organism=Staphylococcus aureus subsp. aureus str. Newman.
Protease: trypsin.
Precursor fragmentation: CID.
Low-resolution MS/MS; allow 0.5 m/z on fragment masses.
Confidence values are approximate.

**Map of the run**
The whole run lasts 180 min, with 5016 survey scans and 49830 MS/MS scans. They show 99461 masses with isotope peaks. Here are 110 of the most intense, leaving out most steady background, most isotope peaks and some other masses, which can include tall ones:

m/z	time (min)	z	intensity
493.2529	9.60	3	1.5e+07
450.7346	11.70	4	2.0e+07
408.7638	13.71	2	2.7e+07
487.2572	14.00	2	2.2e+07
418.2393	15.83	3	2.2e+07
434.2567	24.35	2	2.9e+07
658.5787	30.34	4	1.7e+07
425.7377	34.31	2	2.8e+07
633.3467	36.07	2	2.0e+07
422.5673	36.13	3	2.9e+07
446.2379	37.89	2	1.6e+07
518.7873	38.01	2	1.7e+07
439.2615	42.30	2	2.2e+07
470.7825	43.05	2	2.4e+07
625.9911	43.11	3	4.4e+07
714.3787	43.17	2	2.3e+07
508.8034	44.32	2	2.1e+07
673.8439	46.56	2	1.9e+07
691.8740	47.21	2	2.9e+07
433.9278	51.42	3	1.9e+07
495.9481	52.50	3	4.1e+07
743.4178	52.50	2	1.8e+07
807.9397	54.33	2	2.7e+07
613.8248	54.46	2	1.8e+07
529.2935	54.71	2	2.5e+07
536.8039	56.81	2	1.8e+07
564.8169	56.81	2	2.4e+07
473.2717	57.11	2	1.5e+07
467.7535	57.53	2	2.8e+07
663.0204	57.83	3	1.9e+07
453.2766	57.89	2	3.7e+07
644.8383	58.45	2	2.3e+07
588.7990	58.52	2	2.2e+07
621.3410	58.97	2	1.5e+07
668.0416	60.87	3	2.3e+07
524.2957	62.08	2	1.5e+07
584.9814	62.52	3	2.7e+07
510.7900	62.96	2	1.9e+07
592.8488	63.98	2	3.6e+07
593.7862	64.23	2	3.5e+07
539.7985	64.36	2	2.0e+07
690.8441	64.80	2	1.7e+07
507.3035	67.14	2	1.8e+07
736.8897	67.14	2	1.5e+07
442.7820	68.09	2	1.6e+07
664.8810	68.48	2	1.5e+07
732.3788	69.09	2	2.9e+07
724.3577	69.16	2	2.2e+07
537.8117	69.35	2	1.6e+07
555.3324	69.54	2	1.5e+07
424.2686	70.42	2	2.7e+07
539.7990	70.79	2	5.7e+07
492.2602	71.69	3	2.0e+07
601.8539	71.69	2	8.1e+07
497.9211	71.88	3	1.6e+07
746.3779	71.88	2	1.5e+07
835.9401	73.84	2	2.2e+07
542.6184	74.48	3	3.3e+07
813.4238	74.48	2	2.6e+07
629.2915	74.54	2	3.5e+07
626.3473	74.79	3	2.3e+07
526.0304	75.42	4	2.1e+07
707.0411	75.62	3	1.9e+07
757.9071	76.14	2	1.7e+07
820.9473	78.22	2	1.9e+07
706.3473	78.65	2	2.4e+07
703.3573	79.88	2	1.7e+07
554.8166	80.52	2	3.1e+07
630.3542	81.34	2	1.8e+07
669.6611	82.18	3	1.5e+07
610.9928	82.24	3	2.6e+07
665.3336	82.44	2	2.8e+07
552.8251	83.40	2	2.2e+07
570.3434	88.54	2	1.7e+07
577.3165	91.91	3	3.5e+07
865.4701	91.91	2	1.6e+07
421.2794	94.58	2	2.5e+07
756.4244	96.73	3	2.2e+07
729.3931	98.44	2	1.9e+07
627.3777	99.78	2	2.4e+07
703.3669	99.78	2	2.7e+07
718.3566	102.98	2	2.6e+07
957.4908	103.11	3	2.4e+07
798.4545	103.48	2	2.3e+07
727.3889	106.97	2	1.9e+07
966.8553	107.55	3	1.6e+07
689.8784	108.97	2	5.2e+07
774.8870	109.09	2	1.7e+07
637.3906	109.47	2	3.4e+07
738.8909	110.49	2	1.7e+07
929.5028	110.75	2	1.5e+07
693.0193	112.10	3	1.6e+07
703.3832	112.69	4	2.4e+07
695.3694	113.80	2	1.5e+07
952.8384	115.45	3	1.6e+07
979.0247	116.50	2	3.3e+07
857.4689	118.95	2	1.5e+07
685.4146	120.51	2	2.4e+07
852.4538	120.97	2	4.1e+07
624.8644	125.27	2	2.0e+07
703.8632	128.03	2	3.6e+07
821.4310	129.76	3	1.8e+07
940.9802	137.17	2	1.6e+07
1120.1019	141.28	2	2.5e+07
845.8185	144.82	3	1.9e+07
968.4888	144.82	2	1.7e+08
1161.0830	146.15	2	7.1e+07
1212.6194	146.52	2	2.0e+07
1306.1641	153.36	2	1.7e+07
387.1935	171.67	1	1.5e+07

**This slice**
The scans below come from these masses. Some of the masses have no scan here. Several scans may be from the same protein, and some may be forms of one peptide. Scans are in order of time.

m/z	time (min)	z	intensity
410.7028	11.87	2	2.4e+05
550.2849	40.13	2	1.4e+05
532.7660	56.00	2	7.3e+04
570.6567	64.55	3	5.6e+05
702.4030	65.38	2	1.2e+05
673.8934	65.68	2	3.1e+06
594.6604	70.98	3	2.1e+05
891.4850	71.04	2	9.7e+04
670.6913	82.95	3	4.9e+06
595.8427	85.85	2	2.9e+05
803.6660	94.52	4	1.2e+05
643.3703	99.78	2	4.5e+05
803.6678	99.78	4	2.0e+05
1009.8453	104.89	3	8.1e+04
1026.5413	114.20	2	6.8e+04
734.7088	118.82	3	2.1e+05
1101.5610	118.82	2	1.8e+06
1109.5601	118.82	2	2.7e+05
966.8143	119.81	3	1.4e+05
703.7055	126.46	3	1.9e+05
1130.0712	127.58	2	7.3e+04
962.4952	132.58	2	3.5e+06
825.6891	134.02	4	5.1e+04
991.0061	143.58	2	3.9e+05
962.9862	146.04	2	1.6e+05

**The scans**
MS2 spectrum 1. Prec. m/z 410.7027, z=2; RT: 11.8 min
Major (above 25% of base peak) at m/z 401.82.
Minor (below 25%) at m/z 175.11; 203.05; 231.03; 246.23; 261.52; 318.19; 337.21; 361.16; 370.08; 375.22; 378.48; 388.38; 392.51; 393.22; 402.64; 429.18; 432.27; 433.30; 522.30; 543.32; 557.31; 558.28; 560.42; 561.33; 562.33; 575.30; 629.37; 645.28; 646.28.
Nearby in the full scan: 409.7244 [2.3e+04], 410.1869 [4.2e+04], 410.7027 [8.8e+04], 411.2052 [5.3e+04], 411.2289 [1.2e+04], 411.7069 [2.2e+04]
Peak labels:
- y1, 175.11
- y2, 246.23
- y3, 375.22
- y4, 522.30
- b5, 575.30
- b4-NH3, 429.18
- b5-NH3, 558.28
- prec-H2O 2+, 401.82
Peptide matches:
- QGLM[+15.9949]EAR, near certain
From: Uncharacterized protein (NWMN_1746, A0A0H3KHB9)

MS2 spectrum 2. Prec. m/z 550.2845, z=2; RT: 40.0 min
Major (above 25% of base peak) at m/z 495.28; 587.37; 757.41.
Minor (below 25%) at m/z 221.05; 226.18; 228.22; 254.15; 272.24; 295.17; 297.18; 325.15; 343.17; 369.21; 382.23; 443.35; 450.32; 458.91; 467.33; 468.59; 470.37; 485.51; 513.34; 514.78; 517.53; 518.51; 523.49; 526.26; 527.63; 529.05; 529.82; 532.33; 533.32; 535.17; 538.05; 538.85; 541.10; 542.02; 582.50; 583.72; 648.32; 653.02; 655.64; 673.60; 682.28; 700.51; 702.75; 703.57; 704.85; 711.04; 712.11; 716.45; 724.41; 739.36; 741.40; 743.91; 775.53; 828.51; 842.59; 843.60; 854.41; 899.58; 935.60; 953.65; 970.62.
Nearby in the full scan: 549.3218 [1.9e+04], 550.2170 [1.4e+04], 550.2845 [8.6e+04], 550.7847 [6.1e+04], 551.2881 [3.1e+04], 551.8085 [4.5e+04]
Peak labels:
- y5, 587.37
- y6, 700.51
- y7, 757.41
- y8, 828.51
- y9, 899.58
- y9 2+, 450.32
- y10, 970.62
- b3, 272.24
- b6, 513.34
- b8, 739.36
- b9, 854.41
- y2-H2O, 228.22
- b3-H2O, 254.15
- b4-H2O, 325.15
- b5-H2O, 382.23
- b6-H2O, 495.28
- b10-H2O, 935.60
- prec-H2O 2+, 541.10
Peptide matches:
- EAAAGLPEDVK, near certain
From: Uncharacterized protein (NWMN_1746, A0A0H3KHB9)

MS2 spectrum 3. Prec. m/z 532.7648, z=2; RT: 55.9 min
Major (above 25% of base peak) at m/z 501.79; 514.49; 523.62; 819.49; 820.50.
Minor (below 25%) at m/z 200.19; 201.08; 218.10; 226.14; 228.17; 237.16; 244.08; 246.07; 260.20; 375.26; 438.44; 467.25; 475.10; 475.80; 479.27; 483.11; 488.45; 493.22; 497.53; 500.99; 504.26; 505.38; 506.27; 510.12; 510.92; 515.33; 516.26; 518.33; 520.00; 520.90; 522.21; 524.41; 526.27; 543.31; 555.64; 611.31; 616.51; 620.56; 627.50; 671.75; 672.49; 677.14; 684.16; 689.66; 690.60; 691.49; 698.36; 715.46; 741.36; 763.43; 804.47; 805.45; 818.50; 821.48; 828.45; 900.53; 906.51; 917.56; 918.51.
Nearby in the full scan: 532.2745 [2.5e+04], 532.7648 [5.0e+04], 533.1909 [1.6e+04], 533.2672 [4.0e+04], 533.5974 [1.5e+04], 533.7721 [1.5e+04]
Peak labels:
- y2, 260.20
- y5, 543.31
- y6, 672.49
- y7, 819.49
- y8, 906.51
- b2, 246.07
- b4, 522.21
- b7, 805.45
- b8, 918.51
- y5-NH3, 526.27
- b2-H2O, 228.17
- b4-H2O, 504.26
- b8-H2O, 900.53
- a2, 218.10
- prec-H2O 2+, 523.62
- y7 M+1, 820.50
Peptide matches:
- [+57.0215]-TSFEPADLK, likely
From: Uncharacterized protein (NWMN_1746, A0A0H3KHB9), if the peptide is right

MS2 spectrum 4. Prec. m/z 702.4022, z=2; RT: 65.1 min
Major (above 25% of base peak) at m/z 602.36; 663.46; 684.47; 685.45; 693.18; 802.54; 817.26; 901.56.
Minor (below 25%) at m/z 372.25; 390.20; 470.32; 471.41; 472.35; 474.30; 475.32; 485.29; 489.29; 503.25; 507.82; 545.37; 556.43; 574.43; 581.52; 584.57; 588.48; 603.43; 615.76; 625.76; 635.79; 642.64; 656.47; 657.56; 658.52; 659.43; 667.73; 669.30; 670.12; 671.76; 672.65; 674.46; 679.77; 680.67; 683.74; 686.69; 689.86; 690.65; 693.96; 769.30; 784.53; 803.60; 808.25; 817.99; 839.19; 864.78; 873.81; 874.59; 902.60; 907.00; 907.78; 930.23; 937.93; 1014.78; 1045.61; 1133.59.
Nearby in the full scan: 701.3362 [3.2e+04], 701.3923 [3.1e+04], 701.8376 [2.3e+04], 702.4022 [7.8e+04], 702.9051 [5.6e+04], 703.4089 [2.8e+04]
Peak labels:
- y3, 474.30
- y4, 545.37
- y8, 901.56
- y9 2+, 507.82
- y10 2+, 581.52
- b3, 390.20
- b4, 503.25
- b3-H2O, 372.25
- b4-H2O, 485.29
- b7-H2O, 784.53
- a5, 574.43
- y5 or b5, 602.36
- y7 or b7, 802.54
- prec-H2O 2+, 693.18
- y8 M+1, 902.60
Peptide matches:
- EIFLVVTGANK[+57.0215]R, long shot
- EIFIVVTGANK[+57.0215]R, long shot
These differ only by I and L, which have the same mass.
From: Uncharacterized protein (NWMN_1746, A0A0H3KHB9), if the peptide is right

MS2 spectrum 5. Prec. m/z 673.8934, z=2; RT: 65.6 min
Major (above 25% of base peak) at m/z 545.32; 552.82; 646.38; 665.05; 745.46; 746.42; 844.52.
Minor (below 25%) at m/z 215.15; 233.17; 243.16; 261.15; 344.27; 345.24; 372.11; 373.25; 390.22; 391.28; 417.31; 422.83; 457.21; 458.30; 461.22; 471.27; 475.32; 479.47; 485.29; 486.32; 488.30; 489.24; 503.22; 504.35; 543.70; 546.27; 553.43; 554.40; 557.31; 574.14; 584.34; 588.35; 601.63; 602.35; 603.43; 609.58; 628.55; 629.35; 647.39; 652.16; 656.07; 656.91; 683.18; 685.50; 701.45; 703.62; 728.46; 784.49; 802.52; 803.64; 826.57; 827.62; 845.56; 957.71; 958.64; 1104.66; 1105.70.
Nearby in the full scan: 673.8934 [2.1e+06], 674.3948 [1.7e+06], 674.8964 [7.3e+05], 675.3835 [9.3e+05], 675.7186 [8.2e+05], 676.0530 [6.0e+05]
Peak labels:
- y3, 417.31
- y4, 488.30
- y5, 545.32
- y6, 646.38
- y7, 745.46
- y8, 844.52
- y8 2+, 422.83
- y9, 957.71
- y9 2+, 479.47
- y10, 1104.66
- y10 2+, 552.82
- b2, 243.16
- b3, 390.22
- b4, 503.22
- b5, 602.35
- b6, 701.45
- b7, 802.52
- y4-NH3, 471.27
- y7-NH3, 728.46
- y8-H2O, 826.57
- b3-H2O, 372.11
- b4-H2O, 485.29
- b5-H2O, 584.34
- b7-H2O, 784.49
- a2, 215.15
- a4, 475.32
- prec-H2O 2+, 665.05
- b3 M+1, 391.28
- b4 M+1, 504.35
- y5 M+1, 546.27
- b5 M+1, 603.43
- y6 M+1, 647.39
- y7 M+1, 746.42
- b7 M+1, 803.64
- y8 M+1, 845.56
- y9 M+1, 958.64
- y10 M+1, 1105.70
Peptide matches:
- EIFLVVTGANKR, toss-up
- EIFIVVTGANKR, toss-up
These differ only by I and L, which have the same mass.
From: Uncharacterized protein (NWMN_1746, A0A0H3KHB9)

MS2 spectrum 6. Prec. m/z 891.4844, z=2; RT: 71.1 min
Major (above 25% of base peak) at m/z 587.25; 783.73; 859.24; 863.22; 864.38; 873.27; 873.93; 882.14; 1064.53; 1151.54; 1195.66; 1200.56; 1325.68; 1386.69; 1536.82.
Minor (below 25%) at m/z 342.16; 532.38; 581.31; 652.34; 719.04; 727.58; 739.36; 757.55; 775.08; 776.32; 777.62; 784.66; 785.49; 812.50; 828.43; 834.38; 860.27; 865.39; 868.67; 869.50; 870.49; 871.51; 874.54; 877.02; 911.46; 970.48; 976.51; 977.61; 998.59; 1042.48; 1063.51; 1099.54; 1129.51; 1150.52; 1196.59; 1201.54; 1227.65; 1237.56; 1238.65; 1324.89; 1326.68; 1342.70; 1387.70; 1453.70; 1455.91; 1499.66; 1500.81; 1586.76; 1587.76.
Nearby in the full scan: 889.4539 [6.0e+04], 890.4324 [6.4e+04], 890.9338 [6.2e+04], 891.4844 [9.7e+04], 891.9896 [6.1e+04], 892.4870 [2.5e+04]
Against scan 2, the neutral mass is about 682.40 Da heavier. Shared peaks include that scan's y5, y8 and y10. Moved by the same mass: scan 2's b6 to 1195.66 (b12 here), b9 to 1536.82 (b15 here).
Peak labels:
- y5, 587.25
- y8, 828.43
- y10, 970.48
- y11, 1099.54
- y12, 1227.65
- y13, 1342.70
- y14, 1455.91
- y16 2+, 834.38
- b7, 812.50
- b12, 1195.66
- b15, 1536.82
- y7-H2O, 739.36
- y13-NH3, 1325.68
- b11-H2O, 1064.53
- prec-H2O 2+, 882.14
- b12 M+1, 1196.59
- y13-NH3 M+1, 1326.68
Peptide matches:
- NVILDKEAAAGLPEDVK, near certain
From: Uncharacterized protein (NWMN_1746, A0A0H3KHB9)

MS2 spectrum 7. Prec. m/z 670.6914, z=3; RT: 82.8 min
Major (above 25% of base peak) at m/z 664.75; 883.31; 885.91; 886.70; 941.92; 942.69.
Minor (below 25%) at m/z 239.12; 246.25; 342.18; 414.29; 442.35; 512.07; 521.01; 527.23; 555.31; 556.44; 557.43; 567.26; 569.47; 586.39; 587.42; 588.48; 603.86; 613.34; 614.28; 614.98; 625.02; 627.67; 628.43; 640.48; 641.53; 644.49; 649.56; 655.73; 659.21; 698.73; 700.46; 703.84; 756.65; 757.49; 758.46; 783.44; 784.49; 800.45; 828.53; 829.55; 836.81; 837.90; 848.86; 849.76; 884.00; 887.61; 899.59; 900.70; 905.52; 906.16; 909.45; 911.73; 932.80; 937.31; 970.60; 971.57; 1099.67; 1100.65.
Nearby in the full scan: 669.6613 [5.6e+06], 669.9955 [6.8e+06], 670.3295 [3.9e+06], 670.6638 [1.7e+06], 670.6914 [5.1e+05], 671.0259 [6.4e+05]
Peak labels:
- y2, 246.25
- y5, 587.42
- y6, 700.46
- y7, 757.49
- y8, 828.53
- y9, 899.59
- y10, 970.60
- y11, 1099.67
- b7, 783.44
- b9 2+, 521.01
- b17 2+, 883.31
- b5-H2O, 555.31
- prec-H2O 3+, 664.75
- y5 M+1, 588.48
- y7 M+1, 758.46
- b7 M+1, 784.49
- y8 M+1, 829.55
- y9 M+1, 900.70
- y10 M+1, 971.57
- y11 M+1, 1100.65
Peptide matches:
- M[+15.9949]VNVILD[-18.0106]KEAAAGLPEDVK, toss-up
From: Uncharacterized protein (NWMN_1746, A0A0H3KHB9), if the peptide is right

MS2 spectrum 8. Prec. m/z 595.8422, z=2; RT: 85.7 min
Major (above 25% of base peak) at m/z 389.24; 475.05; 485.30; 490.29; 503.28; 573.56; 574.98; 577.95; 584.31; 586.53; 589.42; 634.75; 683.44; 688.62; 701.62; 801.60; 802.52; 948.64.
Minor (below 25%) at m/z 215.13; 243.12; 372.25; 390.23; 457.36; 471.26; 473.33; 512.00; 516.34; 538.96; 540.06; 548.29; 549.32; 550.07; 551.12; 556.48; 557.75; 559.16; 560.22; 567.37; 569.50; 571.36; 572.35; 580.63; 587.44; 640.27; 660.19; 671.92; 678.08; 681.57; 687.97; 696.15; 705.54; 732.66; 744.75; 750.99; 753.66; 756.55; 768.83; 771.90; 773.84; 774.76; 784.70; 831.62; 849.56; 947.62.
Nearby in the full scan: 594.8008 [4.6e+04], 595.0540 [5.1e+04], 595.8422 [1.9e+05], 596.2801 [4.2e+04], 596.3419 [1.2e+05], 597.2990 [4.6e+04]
Peak labels:
- y4, 389.24
- y5, 490.29
- y6, 589.42
- y7, 688.62
- y8, 801.60
- y9, 948.64
- y9 2+, 475.05
- b2, 243.12
- b4, 503.28
- b6, 701.62
- y5-NH3, 473.33
- y6-H2O, 571.36
- b4-H2O, 485.30
- b6-H2O, 683.44
- a2, 215.13
- b3-H2O or y4-NH3, 372.25
Peptide matches:
- EIFLVVTGANK, toss-up
- EIFIVVTGANK, toss-up
These differ only by I and L, which have the same mass.
From: Uncharacterized protein (NWMN_1746, A0A0H3KHB9)

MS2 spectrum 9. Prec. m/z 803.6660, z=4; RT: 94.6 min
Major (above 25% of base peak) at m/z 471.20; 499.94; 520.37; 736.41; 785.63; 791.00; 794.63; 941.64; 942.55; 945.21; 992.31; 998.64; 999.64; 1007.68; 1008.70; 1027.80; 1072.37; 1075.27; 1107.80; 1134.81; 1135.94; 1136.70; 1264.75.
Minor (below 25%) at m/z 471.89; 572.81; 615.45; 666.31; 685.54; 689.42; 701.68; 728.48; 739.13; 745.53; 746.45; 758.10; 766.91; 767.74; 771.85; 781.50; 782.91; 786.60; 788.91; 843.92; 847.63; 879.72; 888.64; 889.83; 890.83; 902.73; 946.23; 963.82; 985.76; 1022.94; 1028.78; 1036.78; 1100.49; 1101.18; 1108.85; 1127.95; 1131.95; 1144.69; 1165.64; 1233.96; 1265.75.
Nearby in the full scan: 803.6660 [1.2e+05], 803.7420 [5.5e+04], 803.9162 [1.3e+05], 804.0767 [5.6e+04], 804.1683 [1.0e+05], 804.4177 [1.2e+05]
Peak labels: none made
Peptide matches: unknown

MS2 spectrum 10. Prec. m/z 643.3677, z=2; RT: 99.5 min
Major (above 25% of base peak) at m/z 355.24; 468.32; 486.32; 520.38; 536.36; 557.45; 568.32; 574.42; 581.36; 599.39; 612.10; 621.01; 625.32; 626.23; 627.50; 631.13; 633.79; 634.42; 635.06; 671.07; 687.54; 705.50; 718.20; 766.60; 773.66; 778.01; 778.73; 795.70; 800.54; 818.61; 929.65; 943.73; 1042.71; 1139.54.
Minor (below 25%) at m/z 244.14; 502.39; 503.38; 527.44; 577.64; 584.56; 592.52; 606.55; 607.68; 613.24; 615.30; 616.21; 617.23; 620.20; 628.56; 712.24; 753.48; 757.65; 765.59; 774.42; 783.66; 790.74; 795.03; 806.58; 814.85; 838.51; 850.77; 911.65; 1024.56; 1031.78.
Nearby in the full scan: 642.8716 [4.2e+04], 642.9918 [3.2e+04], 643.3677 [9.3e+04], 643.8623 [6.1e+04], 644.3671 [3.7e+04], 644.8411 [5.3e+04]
Peak labels:
- y4, 503.38
- y5, 574.42
- y6, 687.54
- y7, 800.54
- y8, 929.65
- y9, 1042.71
- y10 2+, 557.45
- b2, 244.14
- b4, 486.32
- b5, 599.39
- y8-H2O, 911.65
- b4-H2O, 468.32
- b5-H2O, 581.36
- prec-H2O 2+, 634.42
Peptide matches:
- D[+57.0215]AIELIADKIK, long shot
- [+57.0215]-DAIELIADKIK, long shot
Too few site-determining ions to place the modification firmly.
From: Uncharacterized protein (NWMN_1746, A0A0H3KHB9), if the peptide is right

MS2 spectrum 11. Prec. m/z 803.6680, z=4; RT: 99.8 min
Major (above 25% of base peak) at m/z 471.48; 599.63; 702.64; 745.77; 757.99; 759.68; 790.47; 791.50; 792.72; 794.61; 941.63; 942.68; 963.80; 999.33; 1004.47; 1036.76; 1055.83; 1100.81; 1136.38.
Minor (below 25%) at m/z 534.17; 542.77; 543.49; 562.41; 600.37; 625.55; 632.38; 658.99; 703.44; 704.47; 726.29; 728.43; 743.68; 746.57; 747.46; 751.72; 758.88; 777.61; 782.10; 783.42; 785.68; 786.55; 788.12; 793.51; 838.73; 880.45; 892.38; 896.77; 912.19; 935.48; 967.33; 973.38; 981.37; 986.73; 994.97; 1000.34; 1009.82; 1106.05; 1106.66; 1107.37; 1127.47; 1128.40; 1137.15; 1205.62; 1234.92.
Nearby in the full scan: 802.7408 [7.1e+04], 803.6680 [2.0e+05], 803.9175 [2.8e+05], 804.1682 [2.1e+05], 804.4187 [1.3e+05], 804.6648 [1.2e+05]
Peak labels:
- y5, 632.38
- y8, 941.63
- y8 2+, 471.48
- y14 2+, 792.72
- y17 2+, 963.80
- y18 2+, 999.33
- y19 2+, 1055.83
- y20 2+, 1106.05
- b18 2+, 1036.76
- b19 2+, 1100.81
- b20 2+, 1136.38
- y8 M+1, 942.68
Peptide matches:
- [+57.0215]-KQFNNNPTTIAGFHLDTDQAPVLDELKK, toss-up
- K[+57.0215]QFNNNPTTIAGFHLDTDQAPVLDELKK, long shot
Too few site-determining ions to place the modification firmly.
From: Uncharacterized protein (NWMN_1746, A0A0H3KHB9), if the peptide is right

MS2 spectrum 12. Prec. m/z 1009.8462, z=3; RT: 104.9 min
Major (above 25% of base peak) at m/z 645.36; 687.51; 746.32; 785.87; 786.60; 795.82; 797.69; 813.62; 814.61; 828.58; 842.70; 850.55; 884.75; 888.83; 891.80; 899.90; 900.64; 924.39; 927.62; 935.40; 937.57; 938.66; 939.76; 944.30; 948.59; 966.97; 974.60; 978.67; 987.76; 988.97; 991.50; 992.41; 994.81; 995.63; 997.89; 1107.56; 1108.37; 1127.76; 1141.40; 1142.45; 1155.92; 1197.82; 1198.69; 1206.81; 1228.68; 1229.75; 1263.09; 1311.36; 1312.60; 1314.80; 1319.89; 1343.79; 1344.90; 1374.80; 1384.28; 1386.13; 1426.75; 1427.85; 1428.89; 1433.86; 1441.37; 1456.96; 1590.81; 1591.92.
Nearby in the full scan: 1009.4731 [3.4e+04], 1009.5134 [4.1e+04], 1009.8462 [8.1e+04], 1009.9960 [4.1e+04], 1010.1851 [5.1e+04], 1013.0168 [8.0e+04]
Peak labels:
- y7, 813.62
- y8, 884.75
- y10, 1127.76
- y11, 1228.68
- y12, 1343.79
- y13, 1456.96
- y14 2+, 797.69
- y17 2+, 935.40
- y18 2+, 991.50
- y21 2+, 1141.40
- y24 2+, 1312.60
- y25 2+, 1386.13
- y25 3+, 924.39
- b6, 746.32
- b11, 1229.75
- b13, 1433.86
- b14 2+, 785.87
- b15 2+, 842.70
- b20 2+, 1107.56
- b24 2+, 1319.89
- b25 2+, 1384.28
- y16 2+ or b16 2+, 899.90
- y7 M+1, 814.61
- y12 M+1, 1344.90
Peptide matches:
- KQFNNNPTTIAGFHLDTDQAPVLDELK with an M+1 precursor, very likely
From: Uncharacterized protein (NWMN_1746, A0A0H3KHB9)

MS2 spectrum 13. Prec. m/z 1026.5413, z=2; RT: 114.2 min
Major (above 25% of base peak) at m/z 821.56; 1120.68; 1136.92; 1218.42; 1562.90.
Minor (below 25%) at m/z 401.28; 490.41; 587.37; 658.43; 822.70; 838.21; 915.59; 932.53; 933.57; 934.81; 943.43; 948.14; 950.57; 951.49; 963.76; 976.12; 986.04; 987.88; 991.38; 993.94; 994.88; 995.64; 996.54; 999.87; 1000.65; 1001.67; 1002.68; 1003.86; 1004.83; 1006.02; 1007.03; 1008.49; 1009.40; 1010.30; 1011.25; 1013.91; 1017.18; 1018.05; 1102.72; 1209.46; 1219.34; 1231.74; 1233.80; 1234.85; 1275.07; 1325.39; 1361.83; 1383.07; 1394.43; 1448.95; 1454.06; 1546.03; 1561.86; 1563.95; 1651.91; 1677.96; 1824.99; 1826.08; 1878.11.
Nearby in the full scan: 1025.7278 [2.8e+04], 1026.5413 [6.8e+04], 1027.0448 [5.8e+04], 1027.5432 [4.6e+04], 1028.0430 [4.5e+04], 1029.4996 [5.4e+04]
Peak labels:
- y3, 401.28
- y6, 658.43
- y7, 821.56
- y8, 950.57
- y10, 1120.68
- y11, 1233.80
- y12, 1361.83
- y13, 1448.95
- y14, 1562.90
- y15, 1677.96
- y16, 1824.99
- b4, 490.41
- b8, 932.53
- b10, 1102.72
- b11, 1231.74
- b15, 1651.91
- b17, 1878.11
- b8-NH3, 915.59
- y7 M+1, 822.70
- y11 M+1, 1234.85
- y14 M+1, 1563.95
- y16 M+1, 1826.08
Peptide matches:
- KVFDNSQLVAEYAADIIR, near certain
From: Uncharacterized protein (NWMN_1746, A0A0H3KHB9)

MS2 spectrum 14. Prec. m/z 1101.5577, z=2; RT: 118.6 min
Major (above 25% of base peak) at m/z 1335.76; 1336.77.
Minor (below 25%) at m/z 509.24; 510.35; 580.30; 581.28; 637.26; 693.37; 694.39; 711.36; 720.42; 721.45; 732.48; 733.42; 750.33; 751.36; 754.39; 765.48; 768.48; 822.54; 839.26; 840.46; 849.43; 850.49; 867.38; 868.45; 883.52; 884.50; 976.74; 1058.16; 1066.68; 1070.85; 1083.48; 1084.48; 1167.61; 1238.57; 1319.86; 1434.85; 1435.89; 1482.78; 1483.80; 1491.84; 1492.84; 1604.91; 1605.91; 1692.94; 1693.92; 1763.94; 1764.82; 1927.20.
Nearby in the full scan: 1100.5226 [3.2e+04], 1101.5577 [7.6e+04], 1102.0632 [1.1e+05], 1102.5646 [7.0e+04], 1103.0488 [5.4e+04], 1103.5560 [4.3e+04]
Peak labels:
- y4, 510.35
- y6, 720.42
- y7, 883.52
- y10, 1167.61
- y12, 1335.76
- y13, 1434.85
- y14, 1491.84
- b6, 711.36
- b7, 768.48
- b8, 867.38
- b13, 1319.86
- b14, 1482.78
- b16, 1692.94
- b17, 1763.94
- b4-H2O, 509.24
- b5-H2O, 580.30
- b6-H2O, 693.37
- b7-H2O, 750.33
- b8-H2O, 849.43
- b5-H2O M+1, 581.28
- b6-H2O M+1, 694.39
- y6 M+1, 721.45
- b8 M+1, 868.45
- y7 M+1, 884.50
- y12 M+1, 1336.77
- y13 M+1, 1435.89
- b14 M+1, 1483.80
- y14 M+1, 1492.84
- b16 M+1, 1693.92
- b17 M+1, 1764.82
Peptide matches:
- SYFEALGVPAGQVYPIAYEK, near certain
From: Uncharacterized protein (NWMN_1746, A0A0H3KHB9)

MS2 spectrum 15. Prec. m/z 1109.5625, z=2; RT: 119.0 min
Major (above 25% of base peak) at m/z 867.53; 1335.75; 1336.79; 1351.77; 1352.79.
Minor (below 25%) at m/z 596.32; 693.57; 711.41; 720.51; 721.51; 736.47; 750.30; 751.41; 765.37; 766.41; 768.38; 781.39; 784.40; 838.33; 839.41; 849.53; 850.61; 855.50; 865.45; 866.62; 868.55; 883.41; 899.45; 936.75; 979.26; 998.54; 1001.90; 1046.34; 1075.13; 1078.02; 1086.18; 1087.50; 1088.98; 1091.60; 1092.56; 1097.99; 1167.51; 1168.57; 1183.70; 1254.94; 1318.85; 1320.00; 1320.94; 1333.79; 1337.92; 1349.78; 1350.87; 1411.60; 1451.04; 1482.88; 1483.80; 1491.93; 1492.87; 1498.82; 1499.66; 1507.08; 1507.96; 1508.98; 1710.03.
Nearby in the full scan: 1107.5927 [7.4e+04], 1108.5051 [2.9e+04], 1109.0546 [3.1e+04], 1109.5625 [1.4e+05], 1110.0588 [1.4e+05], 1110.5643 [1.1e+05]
Peak labels:
- y6, 720.51
- y7, 883.41
- y12, 1351.77
- y14, 1507.96
- b6, 711.41
- b7, 768.38
- b8, 867.53
- b13, 1335.75
- b14, 1498.82
- y7-H2O, 865.45
- y9-H2O, 1092.56
- y12-H2O, 1333.79
- b7-H2O, 750.30
- b8-H2O, 849.53
- b13-NH3, 1318.85
- a8, 839.41
- b8-H2O M+1, 850.61
- b8 M+1, 868.55
- b13-NH3 M+1, 1320.00
- b13 M+1, 1336.79
- y12 M+1, 1352.79
- b14 M+1, 1499.66
- y14 M+1, 1508.98
Peptide matches:
- SYFEALGVP[+15.9949]AGQVYPIAYEK, long shot
From: Uncharacterized protein (NWMN_1746, A0A0H3KHB9), if the peptide is right

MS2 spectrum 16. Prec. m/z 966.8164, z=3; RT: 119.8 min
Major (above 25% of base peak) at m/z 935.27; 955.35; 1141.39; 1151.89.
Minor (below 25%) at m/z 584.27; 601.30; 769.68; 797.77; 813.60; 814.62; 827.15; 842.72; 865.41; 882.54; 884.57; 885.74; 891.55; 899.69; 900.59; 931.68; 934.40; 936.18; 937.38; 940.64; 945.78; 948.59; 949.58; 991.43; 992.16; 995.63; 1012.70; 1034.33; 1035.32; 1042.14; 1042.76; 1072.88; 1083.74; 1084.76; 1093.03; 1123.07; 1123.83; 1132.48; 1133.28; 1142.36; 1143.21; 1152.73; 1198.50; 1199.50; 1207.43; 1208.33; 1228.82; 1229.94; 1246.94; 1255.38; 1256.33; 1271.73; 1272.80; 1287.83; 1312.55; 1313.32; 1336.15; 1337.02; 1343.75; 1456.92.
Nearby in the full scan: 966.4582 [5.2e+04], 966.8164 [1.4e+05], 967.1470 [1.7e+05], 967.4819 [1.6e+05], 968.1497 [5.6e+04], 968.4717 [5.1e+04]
Peak labels:
- y7, 813.60
- y8, 884.57
- y9, 1012.70
- y11, 1228.82
- y12, 1343.75
- y13, 1456.92
- y14 2+, 797.77
- y16 2+, 899.69
- y17 2+, 935.27
- y18 2+, 991.43
- y19 2+, 1042.14
- y24 2+, 1312.55
- y9-NH3, 995.63
- b5-NH3, 601.30
- b15-H2O 2+, 827.15
- y21 2+ or b21 2+, 1141.39
- y22 2+ or b22 2+, 1198.50
- y7 M+1, 814.62
- y11 M+1, 1229.94
Peptide matches:
- QFNNNPTTIAGFHLDTDQAPVLDELK, near certain
From: Uncharacterized protein (NWMN_1746, A0A0H3KHB9)

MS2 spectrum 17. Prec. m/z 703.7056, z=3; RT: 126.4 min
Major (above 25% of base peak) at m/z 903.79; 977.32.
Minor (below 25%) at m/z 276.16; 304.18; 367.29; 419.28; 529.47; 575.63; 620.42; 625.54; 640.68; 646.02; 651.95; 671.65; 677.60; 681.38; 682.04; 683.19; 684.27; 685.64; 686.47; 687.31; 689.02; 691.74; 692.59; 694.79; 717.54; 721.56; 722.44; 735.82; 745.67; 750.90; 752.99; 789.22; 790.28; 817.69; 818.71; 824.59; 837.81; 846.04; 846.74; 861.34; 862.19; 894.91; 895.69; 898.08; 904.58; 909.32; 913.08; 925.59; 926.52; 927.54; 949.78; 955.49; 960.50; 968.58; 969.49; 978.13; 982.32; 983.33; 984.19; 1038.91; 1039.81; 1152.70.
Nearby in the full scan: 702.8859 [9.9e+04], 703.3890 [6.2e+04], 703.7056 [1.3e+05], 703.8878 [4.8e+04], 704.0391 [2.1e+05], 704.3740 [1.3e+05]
Peak labels:
- y13 2+, 745.67
- y14 2+, 789.22
- y15 2+, 846.04
- y17 2+, 977.32
- b2, 304.18
- b12-H2O 2+, 689.02
- a2, 276.16
- y16 2+ or b16 2+, 903.79
Peptide matches:
- [+57.0215]-VFDNSQLVAEYAADIIRK, very likely
From: Uncharacterized protein (NWMN_1746, A0A0H3KHB9)

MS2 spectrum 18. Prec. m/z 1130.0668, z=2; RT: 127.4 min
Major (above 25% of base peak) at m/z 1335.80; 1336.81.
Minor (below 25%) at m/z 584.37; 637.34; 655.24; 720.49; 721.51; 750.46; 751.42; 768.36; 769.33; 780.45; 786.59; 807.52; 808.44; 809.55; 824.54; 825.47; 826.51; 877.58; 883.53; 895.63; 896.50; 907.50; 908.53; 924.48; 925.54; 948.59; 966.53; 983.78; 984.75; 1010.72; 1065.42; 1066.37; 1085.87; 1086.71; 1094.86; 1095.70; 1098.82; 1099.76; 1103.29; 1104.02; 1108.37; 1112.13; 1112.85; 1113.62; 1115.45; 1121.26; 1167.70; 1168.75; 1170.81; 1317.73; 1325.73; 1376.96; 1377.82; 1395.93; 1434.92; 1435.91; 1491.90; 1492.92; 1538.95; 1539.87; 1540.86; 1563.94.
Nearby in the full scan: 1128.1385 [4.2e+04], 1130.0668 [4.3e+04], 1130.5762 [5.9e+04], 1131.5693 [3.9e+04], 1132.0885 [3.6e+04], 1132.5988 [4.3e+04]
Peak labels:
- y6, 720.49
- y7, 883.53
- y10, 1167.70
- y12, 1335.80
- y13, 1434.92
- y14, 1491.90
- b4, 584.37
- b5, 655.24
- b6, 768.36
- b7, 825.47
- b8, 924.48
- b14, 1539.87
- y12-H2O, 1317.73
- b5-H2O, 637.34
- b6-H2O, 750.46
- b6-NH3, 751.42
- b7-H2O, 807.52
- b8-NH3, 907.50
- a8, 896.50
- prec-H2O 2+, 1121.26
- y6 M+1, 721.51
- b6 M+1, 769.33
- b7 M+1, 826.51
- b8-NH3 M+1, 908.53
- b8 M+1, 925.54
- y10 M+1, 1168.75
- y12 M+1, 1336.81
- y13 M+1, 1435.91
- y14 M+1, 1492.92
- b14 M+1, 1540.86
Peptide matches:
- [+57.0215]-SYFEALGVPAGQVYPIAYEK, long shot
From: Uncharacterized protein (NWMN_1746, A0A0H3KHB9), if the peptide is right

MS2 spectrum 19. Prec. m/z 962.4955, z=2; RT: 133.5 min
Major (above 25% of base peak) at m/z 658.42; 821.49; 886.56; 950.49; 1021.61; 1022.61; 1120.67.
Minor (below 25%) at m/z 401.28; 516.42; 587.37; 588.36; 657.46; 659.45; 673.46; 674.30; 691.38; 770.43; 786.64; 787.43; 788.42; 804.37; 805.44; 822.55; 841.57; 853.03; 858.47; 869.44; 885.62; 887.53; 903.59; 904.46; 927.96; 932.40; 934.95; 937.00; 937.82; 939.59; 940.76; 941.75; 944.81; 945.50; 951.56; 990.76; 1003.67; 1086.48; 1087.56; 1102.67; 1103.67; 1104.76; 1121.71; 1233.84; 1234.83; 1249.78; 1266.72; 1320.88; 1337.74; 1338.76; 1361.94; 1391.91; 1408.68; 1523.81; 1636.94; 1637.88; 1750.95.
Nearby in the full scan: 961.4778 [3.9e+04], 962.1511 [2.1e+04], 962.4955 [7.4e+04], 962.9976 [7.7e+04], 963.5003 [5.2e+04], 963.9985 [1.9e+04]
Relative to scan 13, this peptide measures about 128.09 Da lighter. Shared peaks include scan 13's y3, y6, y7, y8, y10, y11 and y12. Shifted by that mass: scan 13's b8 to 804.37 (b7 here), b11 to 1103.67 (b10 here), b15 to 1523.81 (b14 here).
Peak labels:
- y3, 401.28
- y4, 516.42
- y5, 587.37
- y6, 658.42
- y7, 821.49
- y8, 950.49
- y9, 1021.61
- y10, 1120.67
- y11, 1233.84
- y12, 1361.94
- b6, 691.38
- b7, 804.37
- b8, 903.59
- b10, 1103.67
- b11, 1266.72
- b12, 1337.74
- b13, 1408.68
- b14, 1523.81
- b15, 1636.94
- y9-H2O, 1003.67
- y10-H2O, 1102.67
- b6-H2O, 673.46
- b6-NH3, 674.30
- b7-H2O, 786.64
- b7-NH3, 787.43
- b8-H2O, 885.62
- b8-NH3, 886.56
- b10-NH3, 1086.48
- b11-NH3, 1249.78
- b12-NH3, 1320.88
- b13-NH3, 1391.91
- y5 M+1, 588.36
- y6 M+1, 659.45
- b7-NH3 M+1, 788.42
- b7 M+1, 805.44
- y7 M+1, 822.55
- b8-NH3 M+1, 887.53
- b8 M+1, 904.46
- y8 M+1, 951.56
- y9 M+1, 1022.61
- b10-NH3 M+1, 1087.56
- b10 M+1, 1104.76
- y10 M+1, 1121.71
- y11 M+1, 1234.83
- b12 M+1, 1338.76
- b15 M+1, 1637.88
Peptide matches:
- VFDNSQLVAEYAADIIR, near certain
From: Uncharacterized protein (NWMN_1746, A0A0H3KHB9)

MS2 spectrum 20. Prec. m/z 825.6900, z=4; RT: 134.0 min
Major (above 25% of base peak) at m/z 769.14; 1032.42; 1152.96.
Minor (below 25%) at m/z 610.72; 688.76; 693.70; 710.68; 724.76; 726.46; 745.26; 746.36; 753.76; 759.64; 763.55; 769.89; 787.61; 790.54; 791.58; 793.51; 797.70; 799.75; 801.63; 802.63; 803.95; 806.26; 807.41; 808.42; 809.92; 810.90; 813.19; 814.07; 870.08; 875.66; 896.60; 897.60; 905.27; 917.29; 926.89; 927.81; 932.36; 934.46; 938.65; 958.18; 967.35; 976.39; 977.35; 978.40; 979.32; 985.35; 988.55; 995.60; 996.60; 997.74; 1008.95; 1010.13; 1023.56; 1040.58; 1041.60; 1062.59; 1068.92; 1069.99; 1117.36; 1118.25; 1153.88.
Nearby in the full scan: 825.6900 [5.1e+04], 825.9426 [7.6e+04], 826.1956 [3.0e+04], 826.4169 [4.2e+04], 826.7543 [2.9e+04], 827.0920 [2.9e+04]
Peak labels:
- y7, 801.63
- y16 2+, 926.89
- y17 2+, 976.39
- y21 2+, 1152.96
- y21 3+, 769.14
- b6, 726.46
- b8, 896.60
- b9, 995.60
- y7 M+1, 802.63
- b8 M+1, 897.60
- b9 M+1, 996.60
Peptide matches:
- KSYFEALGVPAGQVYPIAYEKDAIELIADK with an M+1 precursor, likely
- KSYFEALGVPAGQ[+0.9840]VYPIAYEKDAIELIADK, long shot
Either deamidation, or the instrument picked a heavier isotope.
From: Uncharacterized protein (NWMN_1746, A0A0H3KHB9), if the peptide is right

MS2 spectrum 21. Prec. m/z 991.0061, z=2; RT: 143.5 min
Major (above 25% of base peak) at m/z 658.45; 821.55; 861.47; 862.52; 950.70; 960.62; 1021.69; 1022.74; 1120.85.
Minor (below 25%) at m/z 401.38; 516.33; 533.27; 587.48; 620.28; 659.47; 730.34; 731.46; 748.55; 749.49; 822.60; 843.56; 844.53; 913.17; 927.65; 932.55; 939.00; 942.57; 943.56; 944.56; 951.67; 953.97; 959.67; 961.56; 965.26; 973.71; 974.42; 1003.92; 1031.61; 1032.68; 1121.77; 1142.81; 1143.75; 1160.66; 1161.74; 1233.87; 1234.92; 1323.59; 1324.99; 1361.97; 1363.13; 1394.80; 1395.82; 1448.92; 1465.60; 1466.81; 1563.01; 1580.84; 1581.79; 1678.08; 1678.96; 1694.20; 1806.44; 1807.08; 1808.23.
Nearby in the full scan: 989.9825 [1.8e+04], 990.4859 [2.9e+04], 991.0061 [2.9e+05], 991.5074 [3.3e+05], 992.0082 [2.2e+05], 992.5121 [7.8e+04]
Against scan 19, the neutral mass is about 57.02 Da heavier. Recurring here: scan 19's y5, y6, y7, y8, y9, y10, y11 and y12. Shifted by that mass: that scan's b6 to 748.55, b7 to 861.47, b8 to 960.62, b10 to 1160.66, b11 to 1323.59.
Peak labels:
- y5, 587.48
- y6, 658.45
- y7, 821.55
- y8, 950.70
- y9, 1021.69
- y10, 1120.85
- y11, 1233.87
- y12, 1361.97
- y13, 1448.92
- y15, 1678.08
- y16 2+, 913.17
- b4, 533.27
- b5, 620.28
- b6, 748.55
- b7, 861.47
- b8, 960.62
- b9, 1031.61
- b10, 1160.66
- b11, 1323.59
- b12, 1394.80
- b13, 1465.60
- b14, 1580.84
- b6-H2O, 730.34
- b7-H2O, 843.56
- b7-NH3, 844.53
- b8-H2O, 942.57
- b8-NH3, 943.56
- b10-H2O, 1142.81
- b4-NH3 or y4, 516.33
- y8-H2O or a8, 932.55
- y6 M+1, 659.47
- b6 M+1, 749.49
- y7 M+1, 822.60
- b7 M+1, 862.52
- b8-NH3 M+1, 944.56
- y8 M+1, 951.67
- b8 M+1, 961.56
- y9 M+1, 1022.74
- b9 M+1, 1032.68
- y10 M+1, 1121.77
- b10 M+1, 1161.74
- y11 M+1, 1234.92
- y12 M+1, 1363.13
- b12 M+1, 1395.82
- b14 M+1, 1581.79
- y15 M+1, 1678.96
Peptide matches:
- [+57.0215]-VFDNSQLVAEYAADIIR, very likely
From: Uncharacterized protein (NWMN_1746, A0A0H3KHB9)

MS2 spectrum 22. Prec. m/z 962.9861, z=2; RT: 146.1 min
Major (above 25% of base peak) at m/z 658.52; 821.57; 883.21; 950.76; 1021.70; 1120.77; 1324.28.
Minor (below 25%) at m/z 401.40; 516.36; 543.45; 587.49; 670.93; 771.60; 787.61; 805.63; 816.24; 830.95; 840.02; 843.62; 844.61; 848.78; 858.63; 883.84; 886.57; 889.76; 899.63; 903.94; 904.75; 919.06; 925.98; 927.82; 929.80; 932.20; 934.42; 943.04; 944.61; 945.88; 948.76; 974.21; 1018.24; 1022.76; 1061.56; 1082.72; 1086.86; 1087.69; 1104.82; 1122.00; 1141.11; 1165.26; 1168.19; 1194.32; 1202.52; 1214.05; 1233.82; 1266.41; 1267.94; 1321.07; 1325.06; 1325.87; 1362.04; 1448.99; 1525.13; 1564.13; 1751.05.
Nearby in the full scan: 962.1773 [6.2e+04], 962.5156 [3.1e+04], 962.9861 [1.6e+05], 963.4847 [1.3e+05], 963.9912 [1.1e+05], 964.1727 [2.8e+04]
Against scan 19, this peptide measures about 0.98 Da heavier. The peaks in common include that scan's y5, y6, y7, y8, y9, y10, y11 and y12.
Peak labels:
- y3, 401.40
- y4, 516.36
- y5, 587.49
- y6, 658.52
- y7, 821.57
- y8, 950.76
- y9, 1021.70
- y10, 1120.77
- y11, 1233.82
- y12, 1362.04
- y13, 1448.99
- y14, 1564.13
- y15 2+, 840.02
- b7, 805.63
- b8, 904.75
- b10, 1104.82
- b11, 1267.94
- b16, 1751.05
- b7-H2O, 787.61
- b8-H2O, 886.57
- b10-H2O, 1086.86
- y9 M+1, 1022.76
Peptide matches:
- VFDN[+0.9840]SQLVAEYAADIIR, very likely
- VFDNSQ[+0.9840]LVAEYAADIIR, long shot
Too few site-determining ions to place the modification firmly.
From: Uncharacterized protein (NWMN_1746, A0A0H3KHB9)

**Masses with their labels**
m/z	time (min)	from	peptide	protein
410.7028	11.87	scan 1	QGLM[+15.9949]EAR	Uncharacterized protein (A0A0H3KHB9)
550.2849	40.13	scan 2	EAAAGLPEDVK	Uncharacterized protein (A0A0H3KHB9)
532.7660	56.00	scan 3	[+57.0215]-TSFEPADLK (uncertain)	Uncharacterized protein (A0A0H3KHB9), if the peptide is right
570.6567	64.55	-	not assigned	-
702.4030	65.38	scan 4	EIFLVVTGANK[+57.0215]R (only a guess)	Uncharacterized protein (A0A0H3KHB9), if the peptide is right
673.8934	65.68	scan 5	EIFLVVTGANKR (I or L uncertain)	Uncharacterized protein (A0A0H3KHB9)
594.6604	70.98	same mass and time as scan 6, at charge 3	NVILDKEAAAGLPEDVK	Uncharacterized protein (A0A0H3KHB9)
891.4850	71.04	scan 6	NVILDKEAAAGLPEDVK	Uncharacterized protein (A0A0H3KHB9)
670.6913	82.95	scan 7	M[+15.9949]VNVILD[-18.0106]KEAAAGLPEDVK (only a guess)	Uncharacterized protein (A0A0H3KHB9), if the peptide is right
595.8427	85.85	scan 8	EIFLVVTGANK (I or L uncertain)	Uncharacterized protein (A0A0H3KHB9)
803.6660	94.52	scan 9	not assigned	-
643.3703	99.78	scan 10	D[+57.0215]AIELIADKIK (only a guess)	Uncharacterized protein (A0A0H3KHB9), if the peptide is right
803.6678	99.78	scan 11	[+57.0215]-KQFNNNPTTIAGFHLDTDQAPVLDELKK (uncertain)	Uncharacterized protein (A0A0H3KHB9), if the peptide is right
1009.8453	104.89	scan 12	KQFNNNPTTIAGFHLDTDQAPVLDELK with an M+1 precursor	Uncharacterized protein (A0A0H3KHB9)
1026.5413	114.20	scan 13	KVFDNSQLVAEYAADIIR	Uncharacterized protein (A0A0H3KHB9)
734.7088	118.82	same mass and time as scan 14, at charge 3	SYFEALGVPAGQVYPIAYEK	Uncharacterized protein (A0A0H3KHB9)
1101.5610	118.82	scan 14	SYFEALGVPAGQVYPIAYEK	Uncharacterized protein (A0A0H3KHB9)
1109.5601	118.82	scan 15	SYFEALGVP[+15.9949]AGQVYPIAYEK (only a guess)	Uncharacterized protein (A0A0H3KHB9), if the peptide is right
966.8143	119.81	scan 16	QFNNNPTTIAGFHLDTDQAPVLDELK	Uncharacterized protein (A0A0H3KHB9)
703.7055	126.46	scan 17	[+57.0215]-VFDNSQLVAEYAADIIRK	Uncharacterized protein (A0A0H3KHB9)
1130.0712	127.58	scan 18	[+57.0215]-SYFEALGVPAGQVYPIAYEK (only a guess)	Uncharacterized protein (A0A0H3KHB9), if the peptide is right
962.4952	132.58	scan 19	VFDNSQLVAEYAADIIR	Uncharacterized protein (A0A0H3KHB9)
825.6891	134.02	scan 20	KSYFEALGVPAGQVYPIAYEKDAIELIADK with an M+1 precursor (uncertain)	Uncharacterized protein (A0A0H3KHB9), if the peptide is right
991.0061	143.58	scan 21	[+57.0215]-VFDNSQLVAEYAADIIR	Uncharacterized protein (A0A0H3KHB9)
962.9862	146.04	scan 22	VFDN[+0.9840]SQLVAEYAADIIR (site uncertain)	Uncharacterized protein (A0A0H3KHB9)

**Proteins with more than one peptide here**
- Scans 1, 2, 5, 6, 8, 12, 13, 14, 16, 17, 19, 21 and 22: 11 peptides of Uncharacterized protein (NWMN_1746, A0A0H3KHB9). These scans cover residues 6-50, 73-92, 130-148 and 175-191 of its 199 residues. Scans 3, 4, 7, 10, 11, 15, 18 and 20 may belong here too.